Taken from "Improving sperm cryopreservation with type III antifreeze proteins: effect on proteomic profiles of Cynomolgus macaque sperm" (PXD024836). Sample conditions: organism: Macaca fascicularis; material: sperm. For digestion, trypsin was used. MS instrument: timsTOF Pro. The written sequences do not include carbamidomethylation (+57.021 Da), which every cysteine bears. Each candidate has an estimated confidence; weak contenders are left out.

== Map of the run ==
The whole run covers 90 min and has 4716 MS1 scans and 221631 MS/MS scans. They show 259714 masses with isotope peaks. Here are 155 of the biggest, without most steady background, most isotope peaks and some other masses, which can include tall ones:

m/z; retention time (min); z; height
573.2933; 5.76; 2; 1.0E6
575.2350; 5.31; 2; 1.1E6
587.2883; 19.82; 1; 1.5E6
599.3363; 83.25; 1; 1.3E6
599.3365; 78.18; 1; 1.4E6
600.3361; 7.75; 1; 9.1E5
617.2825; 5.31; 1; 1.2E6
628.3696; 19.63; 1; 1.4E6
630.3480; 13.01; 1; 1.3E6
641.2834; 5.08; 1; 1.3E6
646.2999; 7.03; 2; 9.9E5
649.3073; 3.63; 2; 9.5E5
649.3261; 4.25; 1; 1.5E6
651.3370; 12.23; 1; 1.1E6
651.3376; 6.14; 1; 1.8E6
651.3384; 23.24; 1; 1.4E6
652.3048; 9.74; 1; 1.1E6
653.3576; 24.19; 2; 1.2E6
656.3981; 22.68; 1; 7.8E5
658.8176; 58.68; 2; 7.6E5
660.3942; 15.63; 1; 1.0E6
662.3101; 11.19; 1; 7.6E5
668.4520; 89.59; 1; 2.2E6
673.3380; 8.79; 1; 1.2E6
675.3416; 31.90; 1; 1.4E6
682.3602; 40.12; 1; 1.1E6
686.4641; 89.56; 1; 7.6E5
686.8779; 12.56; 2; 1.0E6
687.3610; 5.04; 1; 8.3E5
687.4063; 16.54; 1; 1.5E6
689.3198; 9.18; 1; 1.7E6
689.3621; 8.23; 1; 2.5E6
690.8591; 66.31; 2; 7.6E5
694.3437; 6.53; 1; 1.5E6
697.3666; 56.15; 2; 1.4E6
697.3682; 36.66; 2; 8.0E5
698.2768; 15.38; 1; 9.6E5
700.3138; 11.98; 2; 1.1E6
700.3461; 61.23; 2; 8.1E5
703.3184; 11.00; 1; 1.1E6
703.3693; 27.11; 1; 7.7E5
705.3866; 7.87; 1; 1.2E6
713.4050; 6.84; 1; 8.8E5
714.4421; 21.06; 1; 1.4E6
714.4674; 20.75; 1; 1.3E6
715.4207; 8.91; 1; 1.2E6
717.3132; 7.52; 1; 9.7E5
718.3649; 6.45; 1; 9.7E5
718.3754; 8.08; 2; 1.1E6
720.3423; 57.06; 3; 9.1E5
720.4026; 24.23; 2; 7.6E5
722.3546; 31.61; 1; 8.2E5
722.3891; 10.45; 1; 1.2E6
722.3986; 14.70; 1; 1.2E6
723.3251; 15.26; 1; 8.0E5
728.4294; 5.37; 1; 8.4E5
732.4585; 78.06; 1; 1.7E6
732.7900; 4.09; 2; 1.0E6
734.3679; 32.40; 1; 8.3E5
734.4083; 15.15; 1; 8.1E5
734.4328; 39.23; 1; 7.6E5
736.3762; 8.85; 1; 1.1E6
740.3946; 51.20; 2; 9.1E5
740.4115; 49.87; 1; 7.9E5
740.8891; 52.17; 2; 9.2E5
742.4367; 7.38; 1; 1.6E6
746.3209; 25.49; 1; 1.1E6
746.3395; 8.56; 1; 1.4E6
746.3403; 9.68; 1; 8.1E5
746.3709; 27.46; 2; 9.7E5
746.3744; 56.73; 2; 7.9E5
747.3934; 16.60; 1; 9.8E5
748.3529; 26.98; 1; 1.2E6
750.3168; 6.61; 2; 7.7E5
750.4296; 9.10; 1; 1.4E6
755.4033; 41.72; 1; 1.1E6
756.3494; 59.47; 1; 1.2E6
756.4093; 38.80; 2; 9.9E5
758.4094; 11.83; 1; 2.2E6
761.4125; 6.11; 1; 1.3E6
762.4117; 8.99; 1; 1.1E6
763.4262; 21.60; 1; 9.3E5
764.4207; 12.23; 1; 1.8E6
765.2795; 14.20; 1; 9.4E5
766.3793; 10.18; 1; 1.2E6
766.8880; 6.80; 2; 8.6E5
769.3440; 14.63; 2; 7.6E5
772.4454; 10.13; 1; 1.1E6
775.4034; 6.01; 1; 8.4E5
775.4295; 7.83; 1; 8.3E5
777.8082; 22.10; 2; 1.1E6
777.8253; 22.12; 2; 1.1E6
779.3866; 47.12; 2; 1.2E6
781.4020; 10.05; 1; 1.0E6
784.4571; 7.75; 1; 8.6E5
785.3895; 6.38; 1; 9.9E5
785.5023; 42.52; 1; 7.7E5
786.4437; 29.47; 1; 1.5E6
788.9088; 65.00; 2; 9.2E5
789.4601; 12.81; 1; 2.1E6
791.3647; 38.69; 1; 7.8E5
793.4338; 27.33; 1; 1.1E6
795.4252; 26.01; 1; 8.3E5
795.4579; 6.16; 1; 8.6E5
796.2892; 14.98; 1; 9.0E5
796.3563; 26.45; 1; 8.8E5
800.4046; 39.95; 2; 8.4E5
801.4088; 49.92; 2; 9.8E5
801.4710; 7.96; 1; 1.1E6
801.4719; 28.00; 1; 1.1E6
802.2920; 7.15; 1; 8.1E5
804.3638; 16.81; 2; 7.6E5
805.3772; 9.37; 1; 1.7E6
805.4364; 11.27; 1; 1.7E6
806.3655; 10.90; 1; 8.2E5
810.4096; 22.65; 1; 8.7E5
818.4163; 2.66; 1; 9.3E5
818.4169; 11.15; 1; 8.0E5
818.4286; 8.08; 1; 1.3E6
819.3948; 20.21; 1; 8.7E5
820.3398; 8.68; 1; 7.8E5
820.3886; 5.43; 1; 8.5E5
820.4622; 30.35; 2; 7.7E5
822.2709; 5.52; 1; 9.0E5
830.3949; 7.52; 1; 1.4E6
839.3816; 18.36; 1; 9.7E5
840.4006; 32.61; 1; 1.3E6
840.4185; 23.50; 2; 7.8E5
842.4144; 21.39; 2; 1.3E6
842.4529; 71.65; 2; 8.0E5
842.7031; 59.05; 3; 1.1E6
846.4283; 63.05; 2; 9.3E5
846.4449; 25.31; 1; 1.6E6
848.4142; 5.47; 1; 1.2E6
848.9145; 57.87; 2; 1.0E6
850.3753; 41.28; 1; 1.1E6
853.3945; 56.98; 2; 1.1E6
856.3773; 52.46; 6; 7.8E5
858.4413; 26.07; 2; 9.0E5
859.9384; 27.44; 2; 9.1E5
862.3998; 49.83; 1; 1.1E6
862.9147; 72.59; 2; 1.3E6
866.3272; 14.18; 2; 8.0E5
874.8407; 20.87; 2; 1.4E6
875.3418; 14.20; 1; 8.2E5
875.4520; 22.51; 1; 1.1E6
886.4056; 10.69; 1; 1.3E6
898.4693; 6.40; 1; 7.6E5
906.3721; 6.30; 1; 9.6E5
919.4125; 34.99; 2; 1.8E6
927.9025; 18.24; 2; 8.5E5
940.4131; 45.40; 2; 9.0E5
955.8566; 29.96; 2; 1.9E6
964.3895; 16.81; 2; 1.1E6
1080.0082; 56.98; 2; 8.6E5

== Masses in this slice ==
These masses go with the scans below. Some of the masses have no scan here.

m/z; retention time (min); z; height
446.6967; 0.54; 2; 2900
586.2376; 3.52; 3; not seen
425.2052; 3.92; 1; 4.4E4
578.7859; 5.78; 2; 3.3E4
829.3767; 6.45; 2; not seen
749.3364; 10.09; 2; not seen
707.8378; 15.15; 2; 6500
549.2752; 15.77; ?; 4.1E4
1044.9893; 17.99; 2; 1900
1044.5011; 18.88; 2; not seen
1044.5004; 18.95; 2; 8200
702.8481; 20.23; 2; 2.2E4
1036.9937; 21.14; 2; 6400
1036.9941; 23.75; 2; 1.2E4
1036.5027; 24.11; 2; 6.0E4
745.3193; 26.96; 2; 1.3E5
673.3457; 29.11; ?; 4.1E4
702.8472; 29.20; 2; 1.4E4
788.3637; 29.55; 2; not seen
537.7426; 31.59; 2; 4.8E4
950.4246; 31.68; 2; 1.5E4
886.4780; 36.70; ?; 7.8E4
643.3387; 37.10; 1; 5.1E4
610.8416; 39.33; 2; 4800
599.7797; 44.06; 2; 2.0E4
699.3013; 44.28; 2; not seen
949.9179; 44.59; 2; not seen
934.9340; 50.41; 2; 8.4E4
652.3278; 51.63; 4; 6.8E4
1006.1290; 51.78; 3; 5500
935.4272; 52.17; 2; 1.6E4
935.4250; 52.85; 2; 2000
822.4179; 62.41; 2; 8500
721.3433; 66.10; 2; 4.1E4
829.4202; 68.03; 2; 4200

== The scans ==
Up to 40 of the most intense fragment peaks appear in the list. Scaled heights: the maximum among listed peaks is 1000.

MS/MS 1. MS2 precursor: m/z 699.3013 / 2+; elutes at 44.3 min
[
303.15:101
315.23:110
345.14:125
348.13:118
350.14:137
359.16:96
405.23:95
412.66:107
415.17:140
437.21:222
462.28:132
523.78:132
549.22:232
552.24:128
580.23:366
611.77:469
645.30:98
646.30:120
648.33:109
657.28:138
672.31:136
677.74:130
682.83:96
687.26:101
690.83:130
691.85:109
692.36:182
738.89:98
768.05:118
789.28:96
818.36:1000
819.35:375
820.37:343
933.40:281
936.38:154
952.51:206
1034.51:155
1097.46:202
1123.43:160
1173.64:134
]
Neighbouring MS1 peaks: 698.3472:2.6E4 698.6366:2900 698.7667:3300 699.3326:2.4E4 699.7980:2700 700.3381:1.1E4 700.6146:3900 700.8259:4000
Peak annotations:
- 818.36: y7
- 933.40: y8
- 580.23: b5
- 936.38: b8
Peptide call: PGFYDPCVGEEK
Conf.: 50%
Also possible: none of these, 50%

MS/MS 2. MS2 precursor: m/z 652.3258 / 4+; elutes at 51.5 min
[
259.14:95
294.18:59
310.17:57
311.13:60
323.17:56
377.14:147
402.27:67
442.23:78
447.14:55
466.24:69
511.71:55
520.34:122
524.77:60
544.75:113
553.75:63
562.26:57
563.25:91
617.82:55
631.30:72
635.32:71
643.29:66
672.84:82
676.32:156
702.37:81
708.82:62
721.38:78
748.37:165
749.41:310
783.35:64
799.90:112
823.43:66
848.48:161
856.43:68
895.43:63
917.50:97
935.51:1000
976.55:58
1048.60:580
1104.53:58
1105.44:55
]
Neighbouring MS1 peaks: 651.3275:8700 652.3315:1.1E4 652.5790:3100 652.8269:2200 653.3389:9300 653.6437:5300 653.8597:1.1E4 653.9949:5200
Peak annotations: -
Peptide call: unidentified

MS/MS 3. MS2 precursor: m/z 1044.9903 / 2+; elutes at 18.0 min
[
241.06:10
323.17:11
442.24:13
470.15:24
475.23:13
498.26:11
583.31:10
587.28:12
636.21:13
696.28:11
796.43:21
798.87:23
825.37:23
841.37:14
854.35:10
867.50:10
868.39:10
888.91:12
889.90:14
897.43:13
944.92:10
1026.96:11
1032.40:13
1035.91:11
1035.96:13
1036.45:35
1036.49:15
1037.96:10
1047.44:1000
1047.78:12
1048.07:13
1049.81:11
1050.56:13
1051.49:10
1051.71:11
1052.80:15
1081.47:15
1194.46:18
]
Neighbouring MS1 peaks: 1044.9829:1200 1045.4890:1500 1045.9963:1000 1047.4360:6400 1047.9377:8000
Peak annotations: -
Peptide call: unidentified

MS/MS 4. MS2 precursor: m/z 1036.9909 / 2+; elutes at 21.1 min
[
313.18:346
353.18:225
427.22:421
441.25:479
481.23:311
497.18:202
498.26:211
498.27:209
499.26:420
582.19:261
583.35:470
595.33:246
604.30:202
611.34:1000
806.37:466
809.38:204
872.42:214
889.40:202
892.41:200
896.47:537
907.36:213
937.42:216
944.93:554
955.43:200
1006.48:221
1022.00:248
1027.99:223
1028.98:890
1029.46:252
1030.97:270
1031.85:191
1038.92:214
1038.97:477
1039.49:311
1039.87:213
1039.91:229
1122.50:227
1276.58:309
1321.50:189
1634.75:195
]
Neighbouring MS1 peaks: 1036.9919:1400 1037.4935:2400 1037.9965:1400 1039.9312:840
Peak annotations:
- 604.30: y5
- 806.37: y7
- 1276.58: y11
- 944.93: y17^2
- 313.18: b3
- 441.25: b4
- 498.27: b5
- 611.34: b6
- 896.47: b9
- 481.23: b5-17
- 583.35: a6
- 1027.99: parent-18^2
Peptide call: AIQQGIN(deam)AVNQEAMNNTQK
Conf.: 98%
Also possible: -

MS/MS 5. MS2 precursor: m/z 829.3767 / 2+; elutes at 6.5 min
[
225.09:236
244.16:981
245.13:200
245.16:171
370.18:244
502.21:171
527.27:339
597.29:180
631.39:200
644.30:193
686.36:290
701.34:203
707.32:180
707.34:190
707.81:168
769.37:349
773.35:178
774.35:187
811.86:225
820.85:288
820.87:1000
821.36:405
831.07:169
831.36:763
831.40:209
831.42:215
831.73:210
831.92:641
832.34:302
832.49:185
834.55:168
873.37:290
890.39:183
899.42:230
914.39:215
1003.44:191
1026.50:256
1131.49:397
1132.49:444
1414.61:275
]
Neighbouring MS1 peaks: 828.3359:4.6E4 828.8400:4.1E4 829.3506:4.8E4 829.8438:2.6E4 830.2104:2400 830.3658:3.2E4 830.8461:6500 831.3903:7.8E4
Peak annotations:
- 244.16: y2
- 527.27: y5
- 769.37: y7
- 1026.50: y9
- 707.32: y12^2
- 245.13: b2
- 1003.44: b8
- 502.21: b8^2
- 1131.49: b9
- 1414.61: b12
- 707.81: b12^2
- 820.87: parent-17^2
- 1132.49: b9 iso1
Peptide call: LMEEEKENQPADPK
Conf.: 90%
Also possible: -

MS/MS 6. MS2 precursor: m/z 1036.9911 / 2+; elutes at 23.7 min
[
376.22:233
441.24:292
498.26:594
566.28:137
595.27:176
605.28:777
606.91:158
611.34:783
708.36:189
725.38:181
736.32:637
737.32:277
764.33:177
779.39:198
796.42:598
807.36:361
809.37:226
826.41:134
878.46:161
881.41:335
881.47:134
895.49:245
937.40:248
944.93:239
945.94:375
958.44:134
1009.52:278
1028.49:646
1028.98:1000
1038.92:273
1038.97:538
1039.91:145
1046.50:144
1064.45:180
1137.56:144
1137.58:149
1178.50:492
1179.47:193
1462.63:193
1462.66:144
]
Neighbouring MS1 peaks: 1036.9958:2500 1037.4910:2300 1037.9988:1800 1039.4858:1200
The same precursor as scan 4, but 3 min later. A modification may sit on another residue here, which would move the fragments between the two sites. Recurring here: scan 4's b4, b5, b6 and y17^2.
Peak annotations:
- 376.22: y3
- 605.28: y5
- 736.32: y6
- 807.36: y7
- 1064.45: y9
- 1178.50: y10
- 1462.66: y13
- 944.93: y17^2
- 441.24: b4
- 498.26: b5
- 611.34: b6
- 725.38: b7
- 796.42: b8
- 895.49: b9
- 1009.52: b10
- 1137.58: b11
- 708.36: b7-17
- 779.39: b8-17
- 878.46: b9-17
- 1028.49: parent-17^2
- 1028.98: parent-17^2 iso1
Peptide call: AIQQGINAVNQEAMNN(deam)TQK
Conf.: 60%
Also possible: AIQQGINAVNQEAMN(deam)NTQK, 30%

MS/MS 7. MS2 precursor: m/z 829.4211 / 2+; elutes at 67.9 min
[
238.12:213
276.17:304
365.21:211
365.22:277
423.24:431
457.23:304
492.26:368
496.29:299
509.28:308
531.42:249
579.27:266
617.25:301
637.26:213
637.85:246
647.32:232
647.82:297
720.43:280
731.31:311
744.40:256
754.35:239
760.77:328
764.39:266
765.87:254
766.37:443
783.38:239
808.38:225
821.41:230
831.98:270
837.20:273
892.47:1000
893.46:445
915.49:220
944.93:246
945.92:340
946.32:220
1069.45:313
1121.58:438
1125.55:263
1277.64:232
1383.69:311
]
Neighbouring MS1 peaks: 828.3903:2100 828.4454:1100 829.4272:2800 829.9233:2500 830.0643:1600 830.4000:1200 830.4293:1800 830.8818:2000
Peak annotations:
- 365.22: y3
- 720.43: y6
- 892.47: y8
- 276.17: b2
- 423.24: b3
- 766.37: b6
- 647.32: b11^2
- 647.82: b11^2 iso1
Peptide call: KFFDDLGDELLFAK
Conf.: 25%
Also possible: none of these, 75%

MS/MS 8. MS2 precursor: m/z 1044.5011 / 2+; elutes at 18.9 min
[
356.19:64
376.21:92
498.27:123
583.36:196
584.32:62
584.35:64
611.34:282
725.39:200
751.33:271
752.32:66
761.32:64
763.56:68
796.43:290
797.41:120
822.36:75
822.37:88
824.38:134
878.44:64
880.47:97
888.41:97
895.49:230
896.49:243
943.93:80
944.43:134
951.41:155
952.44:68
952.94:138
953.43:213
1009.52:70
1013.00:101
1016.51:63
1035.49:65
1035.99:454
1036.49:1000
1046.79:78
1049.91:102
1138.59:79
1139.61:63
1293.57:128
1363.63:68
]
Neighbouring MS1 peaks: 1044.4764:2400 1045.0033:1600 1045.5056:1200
Against scan 4, the neutral mass is about 15.02 Da heavier. Recurring here: scan 4's b5 and b6. Shifted by that mass, divided by the ion's charge: scan 4's y17^2 to 952.44.
Peak annotations:
- 376.21: y3
- 751.33: y6
- 822.37: y7
- 951.41: y8
- 1363.63: y12
- 824.38: y15^2
- 888.41: y16^2
- 952.44: y17^2
- 498.27: b5
- 611.34: b6
- 725.39: b7
- 796.43: b8
- 895.49: b9
- 943.93: y17-17^2
- 1035.49: parent-18^2
- 1035.99: parent-17^2
- 356.19: int. GINA
- 896.49: b9 iso1
- 944.43: y17-17^2 iso1
- 952.94: y17^2 iso1
- 1036.49: parent-17^2 iso1
Peptide call: AIQQGINAVNQEAM(ox)NNTQK
Conf.: 99%
Also possible: -

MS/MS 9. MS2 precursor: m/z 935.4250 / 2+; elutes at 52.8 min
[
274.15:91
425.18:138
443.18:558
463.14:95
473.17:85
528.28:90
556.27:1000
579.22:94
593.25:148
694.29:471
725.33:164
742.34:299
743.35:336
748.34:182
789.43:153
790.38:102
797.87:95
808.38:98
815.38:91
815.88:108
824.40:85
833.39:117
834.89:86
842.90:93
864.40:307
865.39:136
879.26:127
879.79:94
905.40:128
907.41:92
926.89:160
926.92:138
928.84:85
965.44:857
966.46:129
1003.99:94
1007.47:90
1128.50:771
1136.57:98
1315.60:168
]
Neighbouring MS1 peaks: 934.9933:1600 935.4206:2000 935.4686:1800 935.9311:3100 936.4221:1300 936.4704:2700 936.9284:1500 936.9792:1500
Peak annotations:
- 593.25: y5
- 694.29: y6
- 864.40: y8
- 965.44: y9
- 1128.50: y10
- 443.18: b5
- 556.27: b6
- 742.34: b7
- 905.40: b8
- 797.87: y14-18^2
- 833.39: y15-18^2
- 425.18: b5-18
- 725.33: b7-17
- 926.92: parent-17^2
Peptide call: DAAGQLWYTGLTN(deam)SDTR
Conf.: 80%
Also possible: none of these, 20%

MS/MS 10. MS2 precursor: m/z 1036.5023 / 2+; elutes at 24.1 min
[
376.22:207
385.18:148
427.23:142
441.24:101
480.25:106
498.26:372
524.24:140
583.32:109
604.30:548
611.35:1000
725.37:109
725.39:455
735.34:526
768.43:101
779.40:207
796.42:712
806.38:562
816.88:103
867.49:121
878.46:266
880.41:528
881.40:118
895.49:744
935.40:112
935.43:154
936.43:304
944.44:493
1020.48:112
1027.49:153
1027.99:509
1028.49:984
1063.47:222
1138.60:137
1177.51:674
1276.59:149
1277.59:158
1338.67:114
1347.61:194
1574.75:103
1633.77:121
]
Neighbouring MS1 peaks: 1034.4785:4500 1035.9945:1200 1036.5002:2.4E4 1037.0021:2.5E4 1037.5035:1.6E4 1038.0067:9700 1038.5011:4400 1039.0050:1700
Against scan 4, the neutral mass is about 0.98 Da lighter. Recurring here: that scan's b4, b5, b6, y5, y7 and y11. Shifted by that mass, divided by the ion's charge: scan 4's b9 to 895.49, y17^2 to 944.44.
Peak annotations:
- 376.22: y3
- 604.30: y5
- 735.34: y6
- 806.38: y7
- 935.43: y8
- 1063.47: y9
- 1177.51: y10
- 1276.59: y11
- 1347.61: y12
- 1574.75: y14
- 880.41: y16^2
- 944.44: y17^2
- 441.24: b4
- 498.26: b5
- 611.35: b6
- 725.39: b7
- 796.42: b8
- 895.49: b9
- 480.25: b5-18
- 779.40: b8-17
- 878.46: b9-17
- 768.43: a8
- 867.49: a9
- 1027.49: parent-18^2
- 1027.99: parent-17^2
- 427.23: int. IQQG
- 1028.49: parent-17^2 iso1
- 1277.59: y11 iso1
Peptide call: AIQQGINAVNQEAMNNTQK
Conf.: 99%
Also possible: -

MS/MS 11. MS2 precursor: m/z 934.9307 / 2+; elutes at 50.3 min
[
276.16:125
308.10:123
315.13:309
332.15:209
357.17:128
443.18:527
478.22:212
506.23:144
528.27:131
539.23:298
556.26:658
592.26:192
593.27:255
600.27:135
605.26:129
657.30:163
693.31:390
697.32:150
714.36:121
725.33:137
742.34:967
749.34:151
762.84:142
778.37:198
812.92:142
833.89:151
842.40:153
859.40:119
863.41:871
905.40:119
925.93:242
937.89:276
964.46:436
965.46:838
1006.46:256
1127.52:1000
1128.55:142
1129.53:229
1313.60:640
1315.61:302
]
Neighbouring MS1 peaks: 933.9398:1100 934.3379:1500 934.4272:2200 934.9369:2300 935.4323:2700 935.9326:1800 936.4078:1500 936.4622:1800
Peak annotations:
- 276.16: y2
- 478.22: y4
- 592.26: y5
- 693.31: y6
- 863.41: y8
- 964.46: y9
- 1127.52: y10
- 1313.60: y11
- 657.30: y11^2
- 315.13: b4
- 443.18: b5
- 556.26: b6
- 742.34: b7
- 905.40: b8
- 1006.46: b9
- 539.23: b6-17
- 528.27: a6
- 925.93: parent-18^2
Peptide call: DAAGQLWYTGLTNSDTR
Conf.: 99%
Also possible: -

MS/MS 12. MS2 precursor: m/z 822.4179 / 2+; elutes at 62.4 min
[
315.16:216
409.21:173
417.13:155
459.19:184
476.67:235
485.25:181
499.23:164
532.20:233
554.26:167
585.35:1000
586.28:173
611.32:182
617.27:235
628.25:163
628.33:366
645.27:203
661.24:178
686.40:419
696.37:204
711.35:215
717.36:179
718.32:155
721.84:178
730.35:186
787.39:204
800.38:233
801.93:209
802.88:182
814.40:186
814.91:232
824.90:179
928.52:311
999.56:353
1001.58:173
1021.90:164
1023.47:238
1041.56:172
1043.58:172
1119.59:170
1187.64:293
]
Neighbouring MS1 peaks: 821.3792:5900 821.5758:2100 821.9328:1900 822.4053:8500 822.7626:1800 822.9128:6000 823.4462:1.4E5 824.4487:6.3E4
Peak annotations:
- 585.35: y5
- 686.40: y6
- 928.52: y8
- 999.56: y9
- 730.35: y12^2
- 645.27: b5
- 721.84: y12-17^2
- 628.25: b5-17
Peptide call: ALCNWAELTPEVLK
Conf.: 90%
Also possible: -

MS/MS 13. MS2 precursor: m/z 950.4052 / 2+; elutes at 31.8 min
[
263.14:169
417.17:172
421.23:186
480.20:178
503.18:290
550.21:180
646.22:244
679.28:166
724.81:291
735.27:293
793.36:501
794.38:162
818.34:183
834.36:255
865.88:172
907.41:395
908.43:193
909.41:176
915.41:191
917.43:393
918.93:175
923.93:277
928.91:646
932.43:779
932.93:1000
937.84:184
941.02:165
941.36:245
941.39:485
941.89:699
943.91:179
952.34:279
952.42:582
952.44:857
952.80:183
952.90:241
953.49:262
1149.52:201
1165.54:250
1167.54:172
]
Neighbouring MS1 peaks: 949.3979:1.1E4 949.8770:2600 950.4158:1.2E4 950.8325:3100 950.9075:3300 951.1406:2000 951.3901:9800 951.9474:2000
Peak annotations:
- 793.36: y7
- 907.41: y8
- 1165.54: y10
- 834.36: y15^2
- 735.27: b7
- 724.81: y13-17^2
- 646.22: b6-18
- 941.39: parent-18^2
- 941.89: parent-17^2
Peptide call: MTAMDNASK(carb)NASEMIDK
Conf.: 40%
Also possible: none of these, 60%

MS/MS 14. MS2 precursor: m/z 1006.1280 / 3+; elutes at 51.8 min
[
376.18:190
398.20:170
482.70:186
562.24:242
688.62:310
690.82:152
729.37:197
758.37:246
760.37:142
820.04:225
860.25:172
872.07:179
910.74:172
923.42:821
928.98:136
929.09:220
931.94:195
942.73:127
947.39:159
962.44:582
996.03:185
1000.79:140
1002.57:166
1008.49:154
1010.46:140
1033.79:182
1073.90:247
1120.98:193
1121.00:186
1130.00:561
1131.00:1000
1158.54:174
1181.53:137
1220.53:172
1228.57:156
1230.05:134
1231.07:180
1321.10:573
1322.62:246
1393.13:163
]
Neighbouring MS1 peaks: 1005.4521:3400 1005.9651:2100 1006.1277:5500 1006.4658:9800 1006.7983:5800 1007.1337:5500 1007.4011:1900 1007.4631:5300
Peak annotations:
- 376.18: y4
- 758.37: y7
- 1130.00: b21^2
- 1321.10: b24^2
- 1393.13: b26^2
- 1322.62: y13-18
- 1181.53: y22-18^2
- 1121.00: b21-18^2
Peptide call: LGIHSESCHGWILGEHGDSSVPVWSGVN
Conf.: 60%
Also possible: none of these, 40%

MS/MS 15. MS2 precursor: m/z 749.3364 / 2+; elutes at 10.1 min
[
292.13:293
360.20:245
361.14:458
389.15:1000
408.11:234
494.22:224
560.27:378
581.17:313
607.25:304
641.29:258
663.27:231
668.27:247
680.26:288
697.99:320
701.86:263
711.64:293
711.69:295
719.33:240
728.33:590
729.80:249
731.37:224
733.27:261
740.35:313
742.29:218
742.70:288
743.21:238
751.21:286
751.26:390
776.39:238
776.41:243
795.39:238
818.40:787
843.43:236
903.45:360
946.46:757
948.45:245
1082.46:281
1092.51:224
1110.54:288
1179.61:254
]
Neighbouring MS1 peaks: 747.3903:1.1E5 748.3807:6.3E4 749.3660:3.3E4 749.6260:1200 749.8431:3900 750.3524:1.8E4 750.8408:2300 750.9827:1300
Peak annotations:
- 360.20: y3
- 560.27: y5
- 731.37: y6
- 818.40: y7
- 946.46: y8
- 389.15: b3
- 680.26: b5
- 1092.51: y9-17
Peptide call: CDIYQSK(carb)EAGQR
Conf.: 90%
Also possible: -

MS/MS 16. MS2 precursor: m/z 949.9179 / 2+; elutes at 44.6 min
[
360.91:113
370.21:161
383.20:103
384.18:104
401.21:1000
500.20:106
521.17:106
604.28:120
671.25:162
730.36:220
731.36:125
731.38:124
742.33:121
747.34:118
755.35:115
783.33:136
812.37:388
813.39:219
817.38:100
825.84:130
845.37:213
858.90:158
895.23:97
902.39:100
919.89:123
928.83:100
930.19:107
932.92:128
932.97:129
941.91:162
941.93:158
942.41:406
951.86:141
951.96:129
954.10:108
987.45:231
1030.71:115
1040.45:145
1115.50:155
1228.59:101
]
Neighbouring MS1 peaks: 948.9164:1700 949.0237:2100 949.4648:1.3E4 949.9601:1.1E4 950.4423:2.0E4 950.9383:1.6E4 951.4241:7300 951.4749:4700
Peak annotations: -
Peptide call: not identified

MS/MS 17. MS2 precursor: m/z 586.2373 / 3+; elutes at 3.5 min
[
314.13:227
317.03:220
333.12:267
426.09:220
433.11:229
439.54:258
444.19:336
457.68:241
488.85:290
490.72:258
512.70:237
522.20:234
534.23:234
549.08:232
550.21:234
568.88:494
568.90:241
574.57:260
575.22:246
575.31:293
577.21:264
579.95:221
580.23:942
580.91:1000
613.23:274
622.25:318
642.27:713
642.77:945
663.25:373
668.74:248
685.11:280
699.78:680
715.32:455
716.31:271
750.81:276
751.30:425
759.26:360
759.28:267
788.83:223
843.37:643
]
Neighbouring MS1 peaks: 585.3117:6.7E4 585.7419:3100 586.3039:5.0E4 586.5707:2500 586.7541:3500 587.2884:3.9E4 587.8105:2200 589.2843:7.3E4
Peak annotations:
- 444.19: y3
- 715.32: y6
- 843.37: y7
- 490.72: y8^2
- 534.23: y9^2
- 642.27: y11^2
- 699.78: y12^2
- 457.68: b8^2
- 759.28: b7-18
- 512.70: b9-18^2
- 577.21: b10-18^2
- 613.23: b11-17^2
- 580.23: parent-18^3
- 642.77: y11^2 iso1
Peptide call: QETDDTSHQEAACHK
Conf.: 99%
Also possible: -

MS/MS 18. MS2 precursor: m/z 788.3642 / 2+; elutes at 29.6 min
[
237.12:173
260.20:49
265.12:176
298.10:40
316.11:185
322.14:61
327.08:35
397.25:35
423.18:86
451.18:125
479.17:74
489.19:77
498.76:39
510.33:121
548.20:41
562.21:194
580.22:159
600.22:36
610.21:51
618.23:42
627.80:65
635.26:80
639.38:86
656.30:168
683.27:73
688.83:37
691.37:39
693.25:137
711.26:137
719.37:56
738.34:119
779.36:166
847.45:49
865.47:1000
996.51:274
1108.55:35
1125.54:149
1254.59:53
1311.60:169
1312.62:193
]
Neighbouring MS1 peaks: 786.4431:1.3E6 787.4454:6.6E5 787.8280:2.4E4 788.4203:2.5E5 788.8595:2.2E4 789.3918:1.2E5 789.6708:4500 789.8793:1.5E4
Peak annotations:
- 260.20: y2
- 397.25: y3
- 510.33: y4
- 639.38: y5
- 865.47: y7
- 996.51: y8
- 498.76: y8^2
- 1125.54: y9
- 1254.59: y10
- 627.80: y10^2
- 1311.60: y11
- 656.30: y11^2
- 265.12: b2
- 322.14: b3
- 451.18: b4
- 580.22: b5
- 711.26: b6
- 847.45: y7-18
- 562.21: b5-18
- 693.25: b6-18
- 237.12: a2
- 423.18: a4
- 683.27: a6
- 779.36: parent-18^2
- 298.10: int. GEE-18
- 316.11: int. GEE
- 479.17: int. YGEE
- 1312.62: y11 iso1
Peptide call: TYGEEMPEEIHLK
Conf.: 99%
Also possible: -

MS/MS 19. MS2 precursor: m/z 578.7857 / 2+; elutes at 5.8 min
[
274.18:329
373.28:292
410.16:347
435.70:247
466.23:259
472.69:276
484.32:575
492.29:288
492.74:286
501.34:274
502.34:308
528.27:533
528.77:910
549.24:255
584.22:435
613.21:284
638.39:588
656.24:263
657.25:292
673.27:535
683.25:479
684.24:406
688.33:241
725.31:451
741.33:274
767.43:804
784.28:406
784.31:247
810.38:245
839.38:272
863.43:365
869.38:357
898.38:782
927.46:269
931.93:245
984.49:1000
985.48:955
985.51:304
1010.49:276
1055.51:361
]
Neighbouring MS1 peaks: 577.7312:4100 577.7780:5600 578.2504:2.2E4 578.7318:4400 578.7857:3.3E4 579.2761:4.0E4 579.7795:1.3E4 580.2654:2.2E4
Peak annotations:
- 373.28: y3
- 501.34: y4
- 638.39: y5
- 767.43: y6
- 927.46: y7
- 984.49: y8
- 492.74: y8^2
- 1055.51: y9
- 528.27: y9^2
- 656.24: b6
- 784.31: b7
- 1010.49: b9
- 484.32: y4-17
- 492.29: int. HQLL
Peptide call: TAGCEHQLLK
Conf.: 99%
Also possible: -

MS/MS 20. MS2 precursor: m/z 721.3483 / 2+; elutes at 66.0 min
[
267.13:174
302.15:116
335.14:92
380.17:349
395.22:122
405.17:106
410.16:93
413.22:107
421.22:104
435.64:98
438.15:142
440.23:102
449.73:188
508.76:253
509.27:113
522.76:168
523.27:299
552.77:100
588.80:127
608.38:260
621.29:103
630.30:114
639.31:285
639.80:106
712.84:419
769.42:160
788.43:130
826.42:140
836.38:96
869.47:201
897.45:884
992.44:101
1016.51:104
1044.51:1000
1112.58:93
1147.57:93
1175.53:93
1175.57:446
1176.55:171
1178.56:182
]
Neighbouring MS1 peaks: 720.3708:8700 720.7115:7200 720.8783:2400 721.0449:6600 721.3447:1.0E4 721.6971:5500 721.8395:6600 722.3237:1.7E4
Peak annotations: -
Peptide call: not identified

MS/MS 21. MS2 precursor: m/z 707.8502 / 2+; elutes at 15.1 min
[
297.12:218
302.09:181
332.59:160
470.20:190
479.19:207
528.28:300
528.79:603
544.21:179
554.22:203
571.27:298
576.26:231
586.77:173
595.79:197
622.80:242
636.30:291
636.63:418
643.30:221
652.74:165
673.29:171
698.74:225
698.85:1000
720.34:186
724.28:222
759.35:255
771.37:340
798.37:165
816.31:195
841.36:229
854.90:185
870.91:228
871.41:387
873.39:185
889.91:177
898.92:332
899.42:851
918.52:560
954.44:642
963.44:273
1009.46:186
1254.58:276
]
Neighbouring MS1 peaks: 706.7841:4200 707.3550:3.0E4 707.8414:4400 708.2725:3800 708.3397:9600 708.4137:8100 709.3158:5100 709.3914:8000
Peak annotations:
- 918.52: y9
- 554.22: b5
- 841.36: b8
- 954.44: b9
- 479.19: b4-18
- 724.28: b7-18
- 576.26: b11-18^2
- 698.85: parent-18^2
Peptide call: ETEHGTSVLQSVK
Conf.: 55%
Also possible: none of these, 45%

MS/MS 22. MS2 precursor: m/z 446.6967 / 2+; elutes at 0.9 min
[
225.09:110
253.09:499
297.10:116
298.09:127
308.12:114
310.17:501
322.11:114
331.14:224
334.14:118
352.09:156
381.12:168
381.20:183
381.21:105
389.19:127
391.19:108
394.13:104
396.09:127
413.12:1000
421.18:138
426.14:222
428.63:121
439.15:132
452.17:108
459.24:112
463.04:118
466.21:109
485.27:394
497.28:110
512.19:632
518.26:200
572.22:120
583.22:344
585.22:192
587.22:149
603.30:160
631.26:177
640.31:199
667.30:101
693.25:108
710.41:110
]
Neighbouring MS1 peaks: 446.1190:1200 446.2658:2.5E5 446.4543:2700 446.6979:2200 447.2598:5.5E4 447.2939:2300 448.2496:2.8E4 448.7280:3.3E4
Peak annotations:
- 310.17: y2
- 381.21: y3
- 640.31: y5
- 389.19: y6^2
- 253.09: b2
- 413.12: b3
- 512.19: b4
- 583.22: b5
- 225.09: a2
- 298.09: int. HC
Peptide call: DHCVAYK
Conf.: 60%
Also possible: none of these, 40%

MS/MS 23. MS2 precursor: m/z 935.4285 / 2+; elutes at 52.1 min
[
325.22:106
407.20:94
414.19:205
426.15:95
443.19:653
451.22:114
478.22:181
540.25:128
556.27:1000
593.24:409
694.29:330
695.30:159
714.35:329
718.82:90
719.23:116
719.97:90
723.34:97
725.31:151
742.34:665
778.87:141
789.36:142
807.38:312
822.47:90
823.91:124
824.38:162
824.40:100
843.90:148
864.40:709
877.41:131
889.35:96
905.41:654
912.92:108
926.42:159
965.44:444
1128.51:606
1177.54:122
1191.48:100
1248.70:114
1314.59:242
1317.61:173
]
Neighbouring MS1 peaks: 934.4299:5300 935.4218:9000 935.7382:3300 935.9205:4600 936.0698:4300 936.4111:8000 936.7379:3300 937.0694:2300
Against scan 11, this peptide measures about 1.00 Da heavier. The peaks in common include scan 11's b5, b6, b7, b8 and y4. Shifted by that mass: that scan's y6 to 694.29, y8 to 864.40, y9 to 965.44, y10 to 1128.51, y11 to 1314.59.
Peak annotations:
- 478.22: y4
- 593.24: y5
- 694.29: y6
- 807.38: y7
- 864.40: y8
- 965.44: y9
- 1128.51: y10
- 1314.59: y11
- 714.35: y12^2
- 443.19: b5
- 556.27: b6
- 742.34: b7
- 905.41: b8
- 789.36: y7-18
- 426.15: b5-17
- 725.31: b7-17
- 877.41: a8
- 926.42: parent-18^2
Peptide call: DAAGQLWYTGLTN(deam)SDTR
Conf.: 98%
Also possible: -

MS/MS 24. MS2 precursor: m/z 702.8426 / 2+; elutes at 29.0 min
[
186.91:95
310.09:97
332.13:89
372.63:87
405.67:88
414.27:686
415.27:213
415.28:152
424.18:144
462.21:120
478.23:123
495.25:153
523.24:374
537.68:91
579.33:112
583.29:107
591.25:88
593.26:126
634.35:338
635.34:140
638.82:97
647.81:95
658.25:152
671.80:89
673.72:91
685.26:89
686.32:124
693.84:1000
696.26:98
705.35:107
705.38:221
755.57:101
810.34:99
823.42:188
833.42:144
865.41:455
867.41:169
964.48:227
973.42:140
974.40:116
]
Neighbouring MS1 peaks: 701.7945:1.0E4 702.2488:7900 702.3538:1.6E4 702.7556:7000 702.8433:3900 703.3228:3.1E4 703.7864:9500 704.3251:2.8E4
Peak annotations:
- 414.27: y4
- 634.35: y6
- 705.38: y7
- 865.41: y8
- 964.48: y9
- 638.82: y12^2
- 424.18: b4-17
- 523.24: b5-17
- 810.34: b8-18
- 973.42: b9-18
- 974.40: b9-17
- 693.84: parent-18^2
Peptide call: QPTNVCAGYPLGK
Conf.: 99%
Also possible: -

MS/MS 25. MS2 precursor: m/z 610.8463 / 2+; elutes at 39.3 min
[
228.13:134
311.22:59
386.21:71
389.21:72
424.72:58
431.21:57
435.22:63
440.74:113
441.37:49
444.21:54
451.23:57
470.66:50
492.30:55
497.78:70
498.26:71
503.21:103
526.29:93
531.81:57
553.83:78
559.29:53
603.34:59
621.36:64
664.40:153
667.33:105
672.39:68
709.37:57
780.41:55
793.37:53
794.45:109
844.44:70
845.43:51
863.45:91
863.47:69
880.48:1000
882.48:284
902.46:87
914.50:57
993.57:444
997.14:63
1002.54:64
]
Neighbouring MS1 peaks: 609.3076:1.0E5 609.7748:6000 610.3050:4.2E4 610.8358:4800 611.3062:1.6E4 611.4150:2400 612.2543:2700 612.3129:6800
Peak annotations:
- 664.40: y5
- 880.48: y7
- 440.74: y7^2
- 993.57: y8
- 553.83: y9^2
- 228.13: b2
- 863.47: y7-17
- 431.21: int. LSET
Peptide call: NLLSETIFKR
Conf.: 90%
Also possible: -

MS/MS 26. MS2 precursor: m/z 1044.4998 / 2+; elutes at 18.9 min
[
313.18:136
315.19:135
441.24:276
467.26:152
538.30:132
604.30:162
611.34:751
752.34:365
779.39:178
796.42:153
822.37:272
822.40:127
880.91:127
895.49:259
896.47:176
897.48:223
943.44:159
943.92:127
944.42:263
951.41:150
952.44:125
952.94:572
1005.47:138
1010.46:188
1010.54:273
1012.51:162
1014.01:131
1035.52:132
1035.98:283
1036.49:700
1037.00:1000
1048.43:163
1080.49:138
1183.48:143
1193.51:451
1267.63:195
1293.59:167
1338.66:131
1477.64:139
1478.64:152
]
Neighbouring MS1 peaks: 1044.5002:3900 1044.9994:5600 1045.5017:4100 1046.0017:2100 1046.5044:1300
Same precursor as scan 8 and at about the same time. Recurring here: that scan's b6, b8, b9, y7, y8 and y17^2.
Peak annotations:
- 604.30: y5
- 822.37: y7
- 951.41: y8
- 1193.51: y10
- 1477.64: y13
- 952.44: y17^2
- 313.18: b3
- 441.24: b4
- 611.34: b6
- 796.42: b8
- 895.49: b9
- 943.44: y17-18^2
- 943.92: y17-17^2
- 779.39: b8-17
- 1035.98: parent-17^2
- 944.42: y17-17^2 iso1
- 1478.64: y13 iso1
Peptide call: AIQQGINAVNQEAM(ox)NNTQK
Conf.: 99%
Also possible: -

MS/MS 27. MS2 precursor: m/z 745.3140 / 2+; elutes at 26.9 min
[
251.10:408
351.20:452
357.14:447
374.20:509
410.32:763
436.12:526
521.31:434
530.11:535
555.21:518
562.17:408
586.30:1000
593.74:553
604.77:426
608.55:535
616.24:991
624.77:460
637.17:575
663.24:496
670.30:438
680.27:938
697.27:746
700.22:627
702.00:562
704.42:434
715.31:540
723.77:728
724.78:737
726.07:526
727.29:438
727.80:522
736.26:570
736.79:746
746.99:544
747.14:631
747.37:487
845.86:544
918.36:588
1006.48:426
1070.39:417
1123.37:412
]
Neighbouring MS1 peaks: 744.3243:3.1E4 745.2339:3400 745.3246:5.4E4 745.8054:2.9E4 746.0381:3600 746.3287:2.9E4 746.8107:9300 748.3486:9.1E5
Peak annotations: -
Peptide call: no peptide assigned

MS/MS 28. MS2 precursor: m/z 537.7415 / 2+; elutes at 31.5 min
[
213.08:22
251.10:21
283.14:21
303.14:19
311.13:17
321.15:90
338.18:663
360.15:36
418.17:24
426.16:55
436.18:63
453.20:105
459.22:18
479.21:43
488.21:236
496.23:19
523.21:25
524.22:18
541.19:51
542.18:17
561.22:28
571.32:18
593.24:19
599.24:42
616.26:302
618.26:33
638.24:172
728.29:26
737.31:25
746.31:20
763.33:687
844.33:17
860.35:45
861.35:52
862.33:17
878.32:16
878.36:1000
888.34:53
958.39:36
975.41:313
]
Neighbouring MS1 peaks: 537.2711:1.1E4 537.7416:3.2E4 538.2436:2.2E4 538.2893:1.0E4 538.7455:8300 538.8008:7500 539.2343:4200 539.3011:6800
Peak annotations:
- 338.18: y2
- 453.20: y3
- 616.26: y4
- 763.33: y5
- 878.36: y6
- 975.41: y7
- 488.21: y7^2
- 459.22: b4
- 737.31: b6
- 321.15: y2-17
- 436.18: y3-17
- 599.24: y4-17
- 746.31: y5-17
- 860.35: y6-18
- 958.39: y7-17
- 360.15: int. PDF
- 426.16: int. DFY
- 541.19: int. DFYD
- 638.24: int. PDFYD
Peptide call: VPDFYDYR
Conf.: 99%
Also possible: -

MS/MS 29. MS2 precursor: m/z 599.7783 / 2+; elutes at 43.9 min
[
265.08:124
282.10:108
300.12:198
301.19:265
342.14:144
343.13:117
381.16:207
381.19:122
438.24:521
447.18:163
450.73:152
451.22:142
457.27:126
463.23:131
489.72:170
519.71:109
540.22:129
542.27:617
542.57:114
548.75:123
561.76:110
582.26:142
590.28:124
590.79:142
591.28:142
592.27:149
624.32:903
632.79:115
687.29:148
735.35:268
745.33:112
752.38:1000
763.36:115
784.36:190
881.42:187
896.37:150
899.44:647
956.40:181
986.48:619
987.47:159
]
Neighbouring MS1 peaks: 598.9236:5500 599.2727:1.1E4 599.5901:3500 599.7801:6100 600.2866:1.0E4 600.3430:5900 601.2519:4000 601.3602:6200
Peak annotations: -
Peptide call: none found

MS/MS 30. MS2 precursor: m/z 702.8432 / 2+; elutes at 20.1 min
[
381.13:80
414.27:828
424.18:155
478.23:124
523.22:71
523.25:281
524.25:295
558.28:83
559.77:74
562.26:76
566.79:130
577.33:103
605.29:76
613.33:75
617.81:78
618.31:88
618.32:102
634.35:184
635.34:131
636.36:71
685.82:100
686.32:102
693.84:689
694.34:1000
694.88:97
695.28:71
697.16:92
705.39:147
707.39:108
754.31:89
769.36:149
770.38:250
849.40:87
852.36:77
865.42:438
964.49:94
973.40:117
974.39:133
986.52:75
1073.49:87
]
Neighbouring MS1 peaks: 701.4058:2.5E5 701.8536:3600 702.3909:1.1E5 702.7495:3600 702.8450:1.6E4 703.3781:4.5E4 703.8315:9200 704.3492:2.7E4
Same precursor as scan 24, but 9 min earlier. The peaks in common include scan 24's y4, y6, y7, y8 and y9.
Peak annotations:
- 414.27: y4
- 577.33: y5
- 634.35: y6
- 705.39: y7
- 865.42: y8
- 964.49: y9
- 424.18: b4-17
- 523.25: b5-17
- 754.31: b7-17
- 973.40: b9-18
- 974.39: b9-17
- 693.84: parent-18^2
- 694.34: parent-17^2
Peptide call: QPTNVCAGYPLGK
Conf.: 99%
Also possible: -

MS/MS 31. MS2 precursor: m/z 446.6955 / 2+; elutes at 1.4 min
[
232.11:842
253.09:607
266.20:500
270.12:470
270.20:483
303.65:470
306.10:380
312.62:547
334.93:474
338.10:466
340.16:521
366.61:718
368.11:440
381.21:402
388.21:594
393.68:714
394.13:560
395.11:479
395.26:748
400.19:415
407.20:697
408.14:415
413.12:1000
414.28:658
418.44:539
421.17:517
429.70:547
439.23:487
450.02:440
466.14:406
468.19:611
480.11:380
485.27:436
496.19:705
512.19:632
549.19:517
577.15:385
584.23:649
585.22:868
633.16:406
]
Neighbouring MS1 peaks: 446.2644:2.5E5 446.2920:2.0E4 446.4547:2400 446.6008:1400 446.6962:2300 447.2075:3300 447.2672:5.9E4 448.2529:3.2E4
Peak annotations: -
Peptide call: none found

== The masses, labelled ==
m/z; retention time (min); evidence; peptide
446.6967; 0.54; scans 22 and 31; DHCVAYK (uncertain)
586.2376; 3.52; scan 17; QETDDTSHQEAACHK
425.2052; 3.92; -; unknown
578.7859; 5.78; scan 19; TAGCEHQLLK
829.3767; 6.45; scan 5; LMEEEKENQPADPK
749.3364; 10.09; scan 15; CDIYQSK(carb)EAGQR
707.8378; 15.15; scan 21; ETEHGTSVLQSVK (uncertain)
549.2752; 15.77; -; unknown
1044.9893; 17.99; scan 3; unknown
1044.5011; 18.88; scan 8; AIQQGINAVNQEAM(ox)NNTQK
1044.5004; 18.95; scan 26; AIQQGINAVNQEAM(ox)NNTQK
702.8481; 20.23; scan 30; QPTNVCAGYPLGK
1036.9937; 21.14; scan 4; AIQQGIN(deam)AVNQEAMNNTQK
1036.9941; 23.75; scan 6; AIQQGINAVNQEAMNN(deam)TQK (site uncertain)
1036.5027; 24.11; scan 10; AIQQGINAVNQEAMNNTQK
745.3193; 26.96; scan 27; unknown
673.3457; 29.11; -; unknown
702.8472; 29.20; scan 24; QPTNVCAGYPLGK
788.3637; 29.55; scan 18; TYGEEMPEEIHLK
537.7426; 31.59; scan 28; VPDFYDYR
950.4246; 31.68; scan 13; MTAMDNASK(carb)NASEMIDK (only a guess)
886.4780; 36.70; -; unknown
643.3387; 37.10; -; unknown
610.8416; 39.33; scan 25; NLLSETIFKR
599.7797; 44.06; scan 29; unknown
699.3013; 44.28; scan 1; PGFYDPCVGEEK (uncertain)
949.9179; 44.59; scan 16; unknown
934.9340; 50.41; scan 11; DAAGQLWYTGLTNSDTR
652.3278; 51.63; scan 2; unknown
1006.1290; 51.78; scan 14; LGIHSESCHGWILGEHGDSSVPVWSGVN (uncertain)
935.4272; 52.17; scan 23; DAAGQLWYTGLTN(deam)SDTR
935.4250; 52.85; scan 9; DAAGQLWYTGLTN(deam)SDTR (uncertain)
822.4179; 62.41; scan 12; ALCNWAELTPEVLK
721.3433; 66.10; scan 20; unknown
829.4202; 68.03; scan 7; KFFDDLGDELLFAK (only a guess)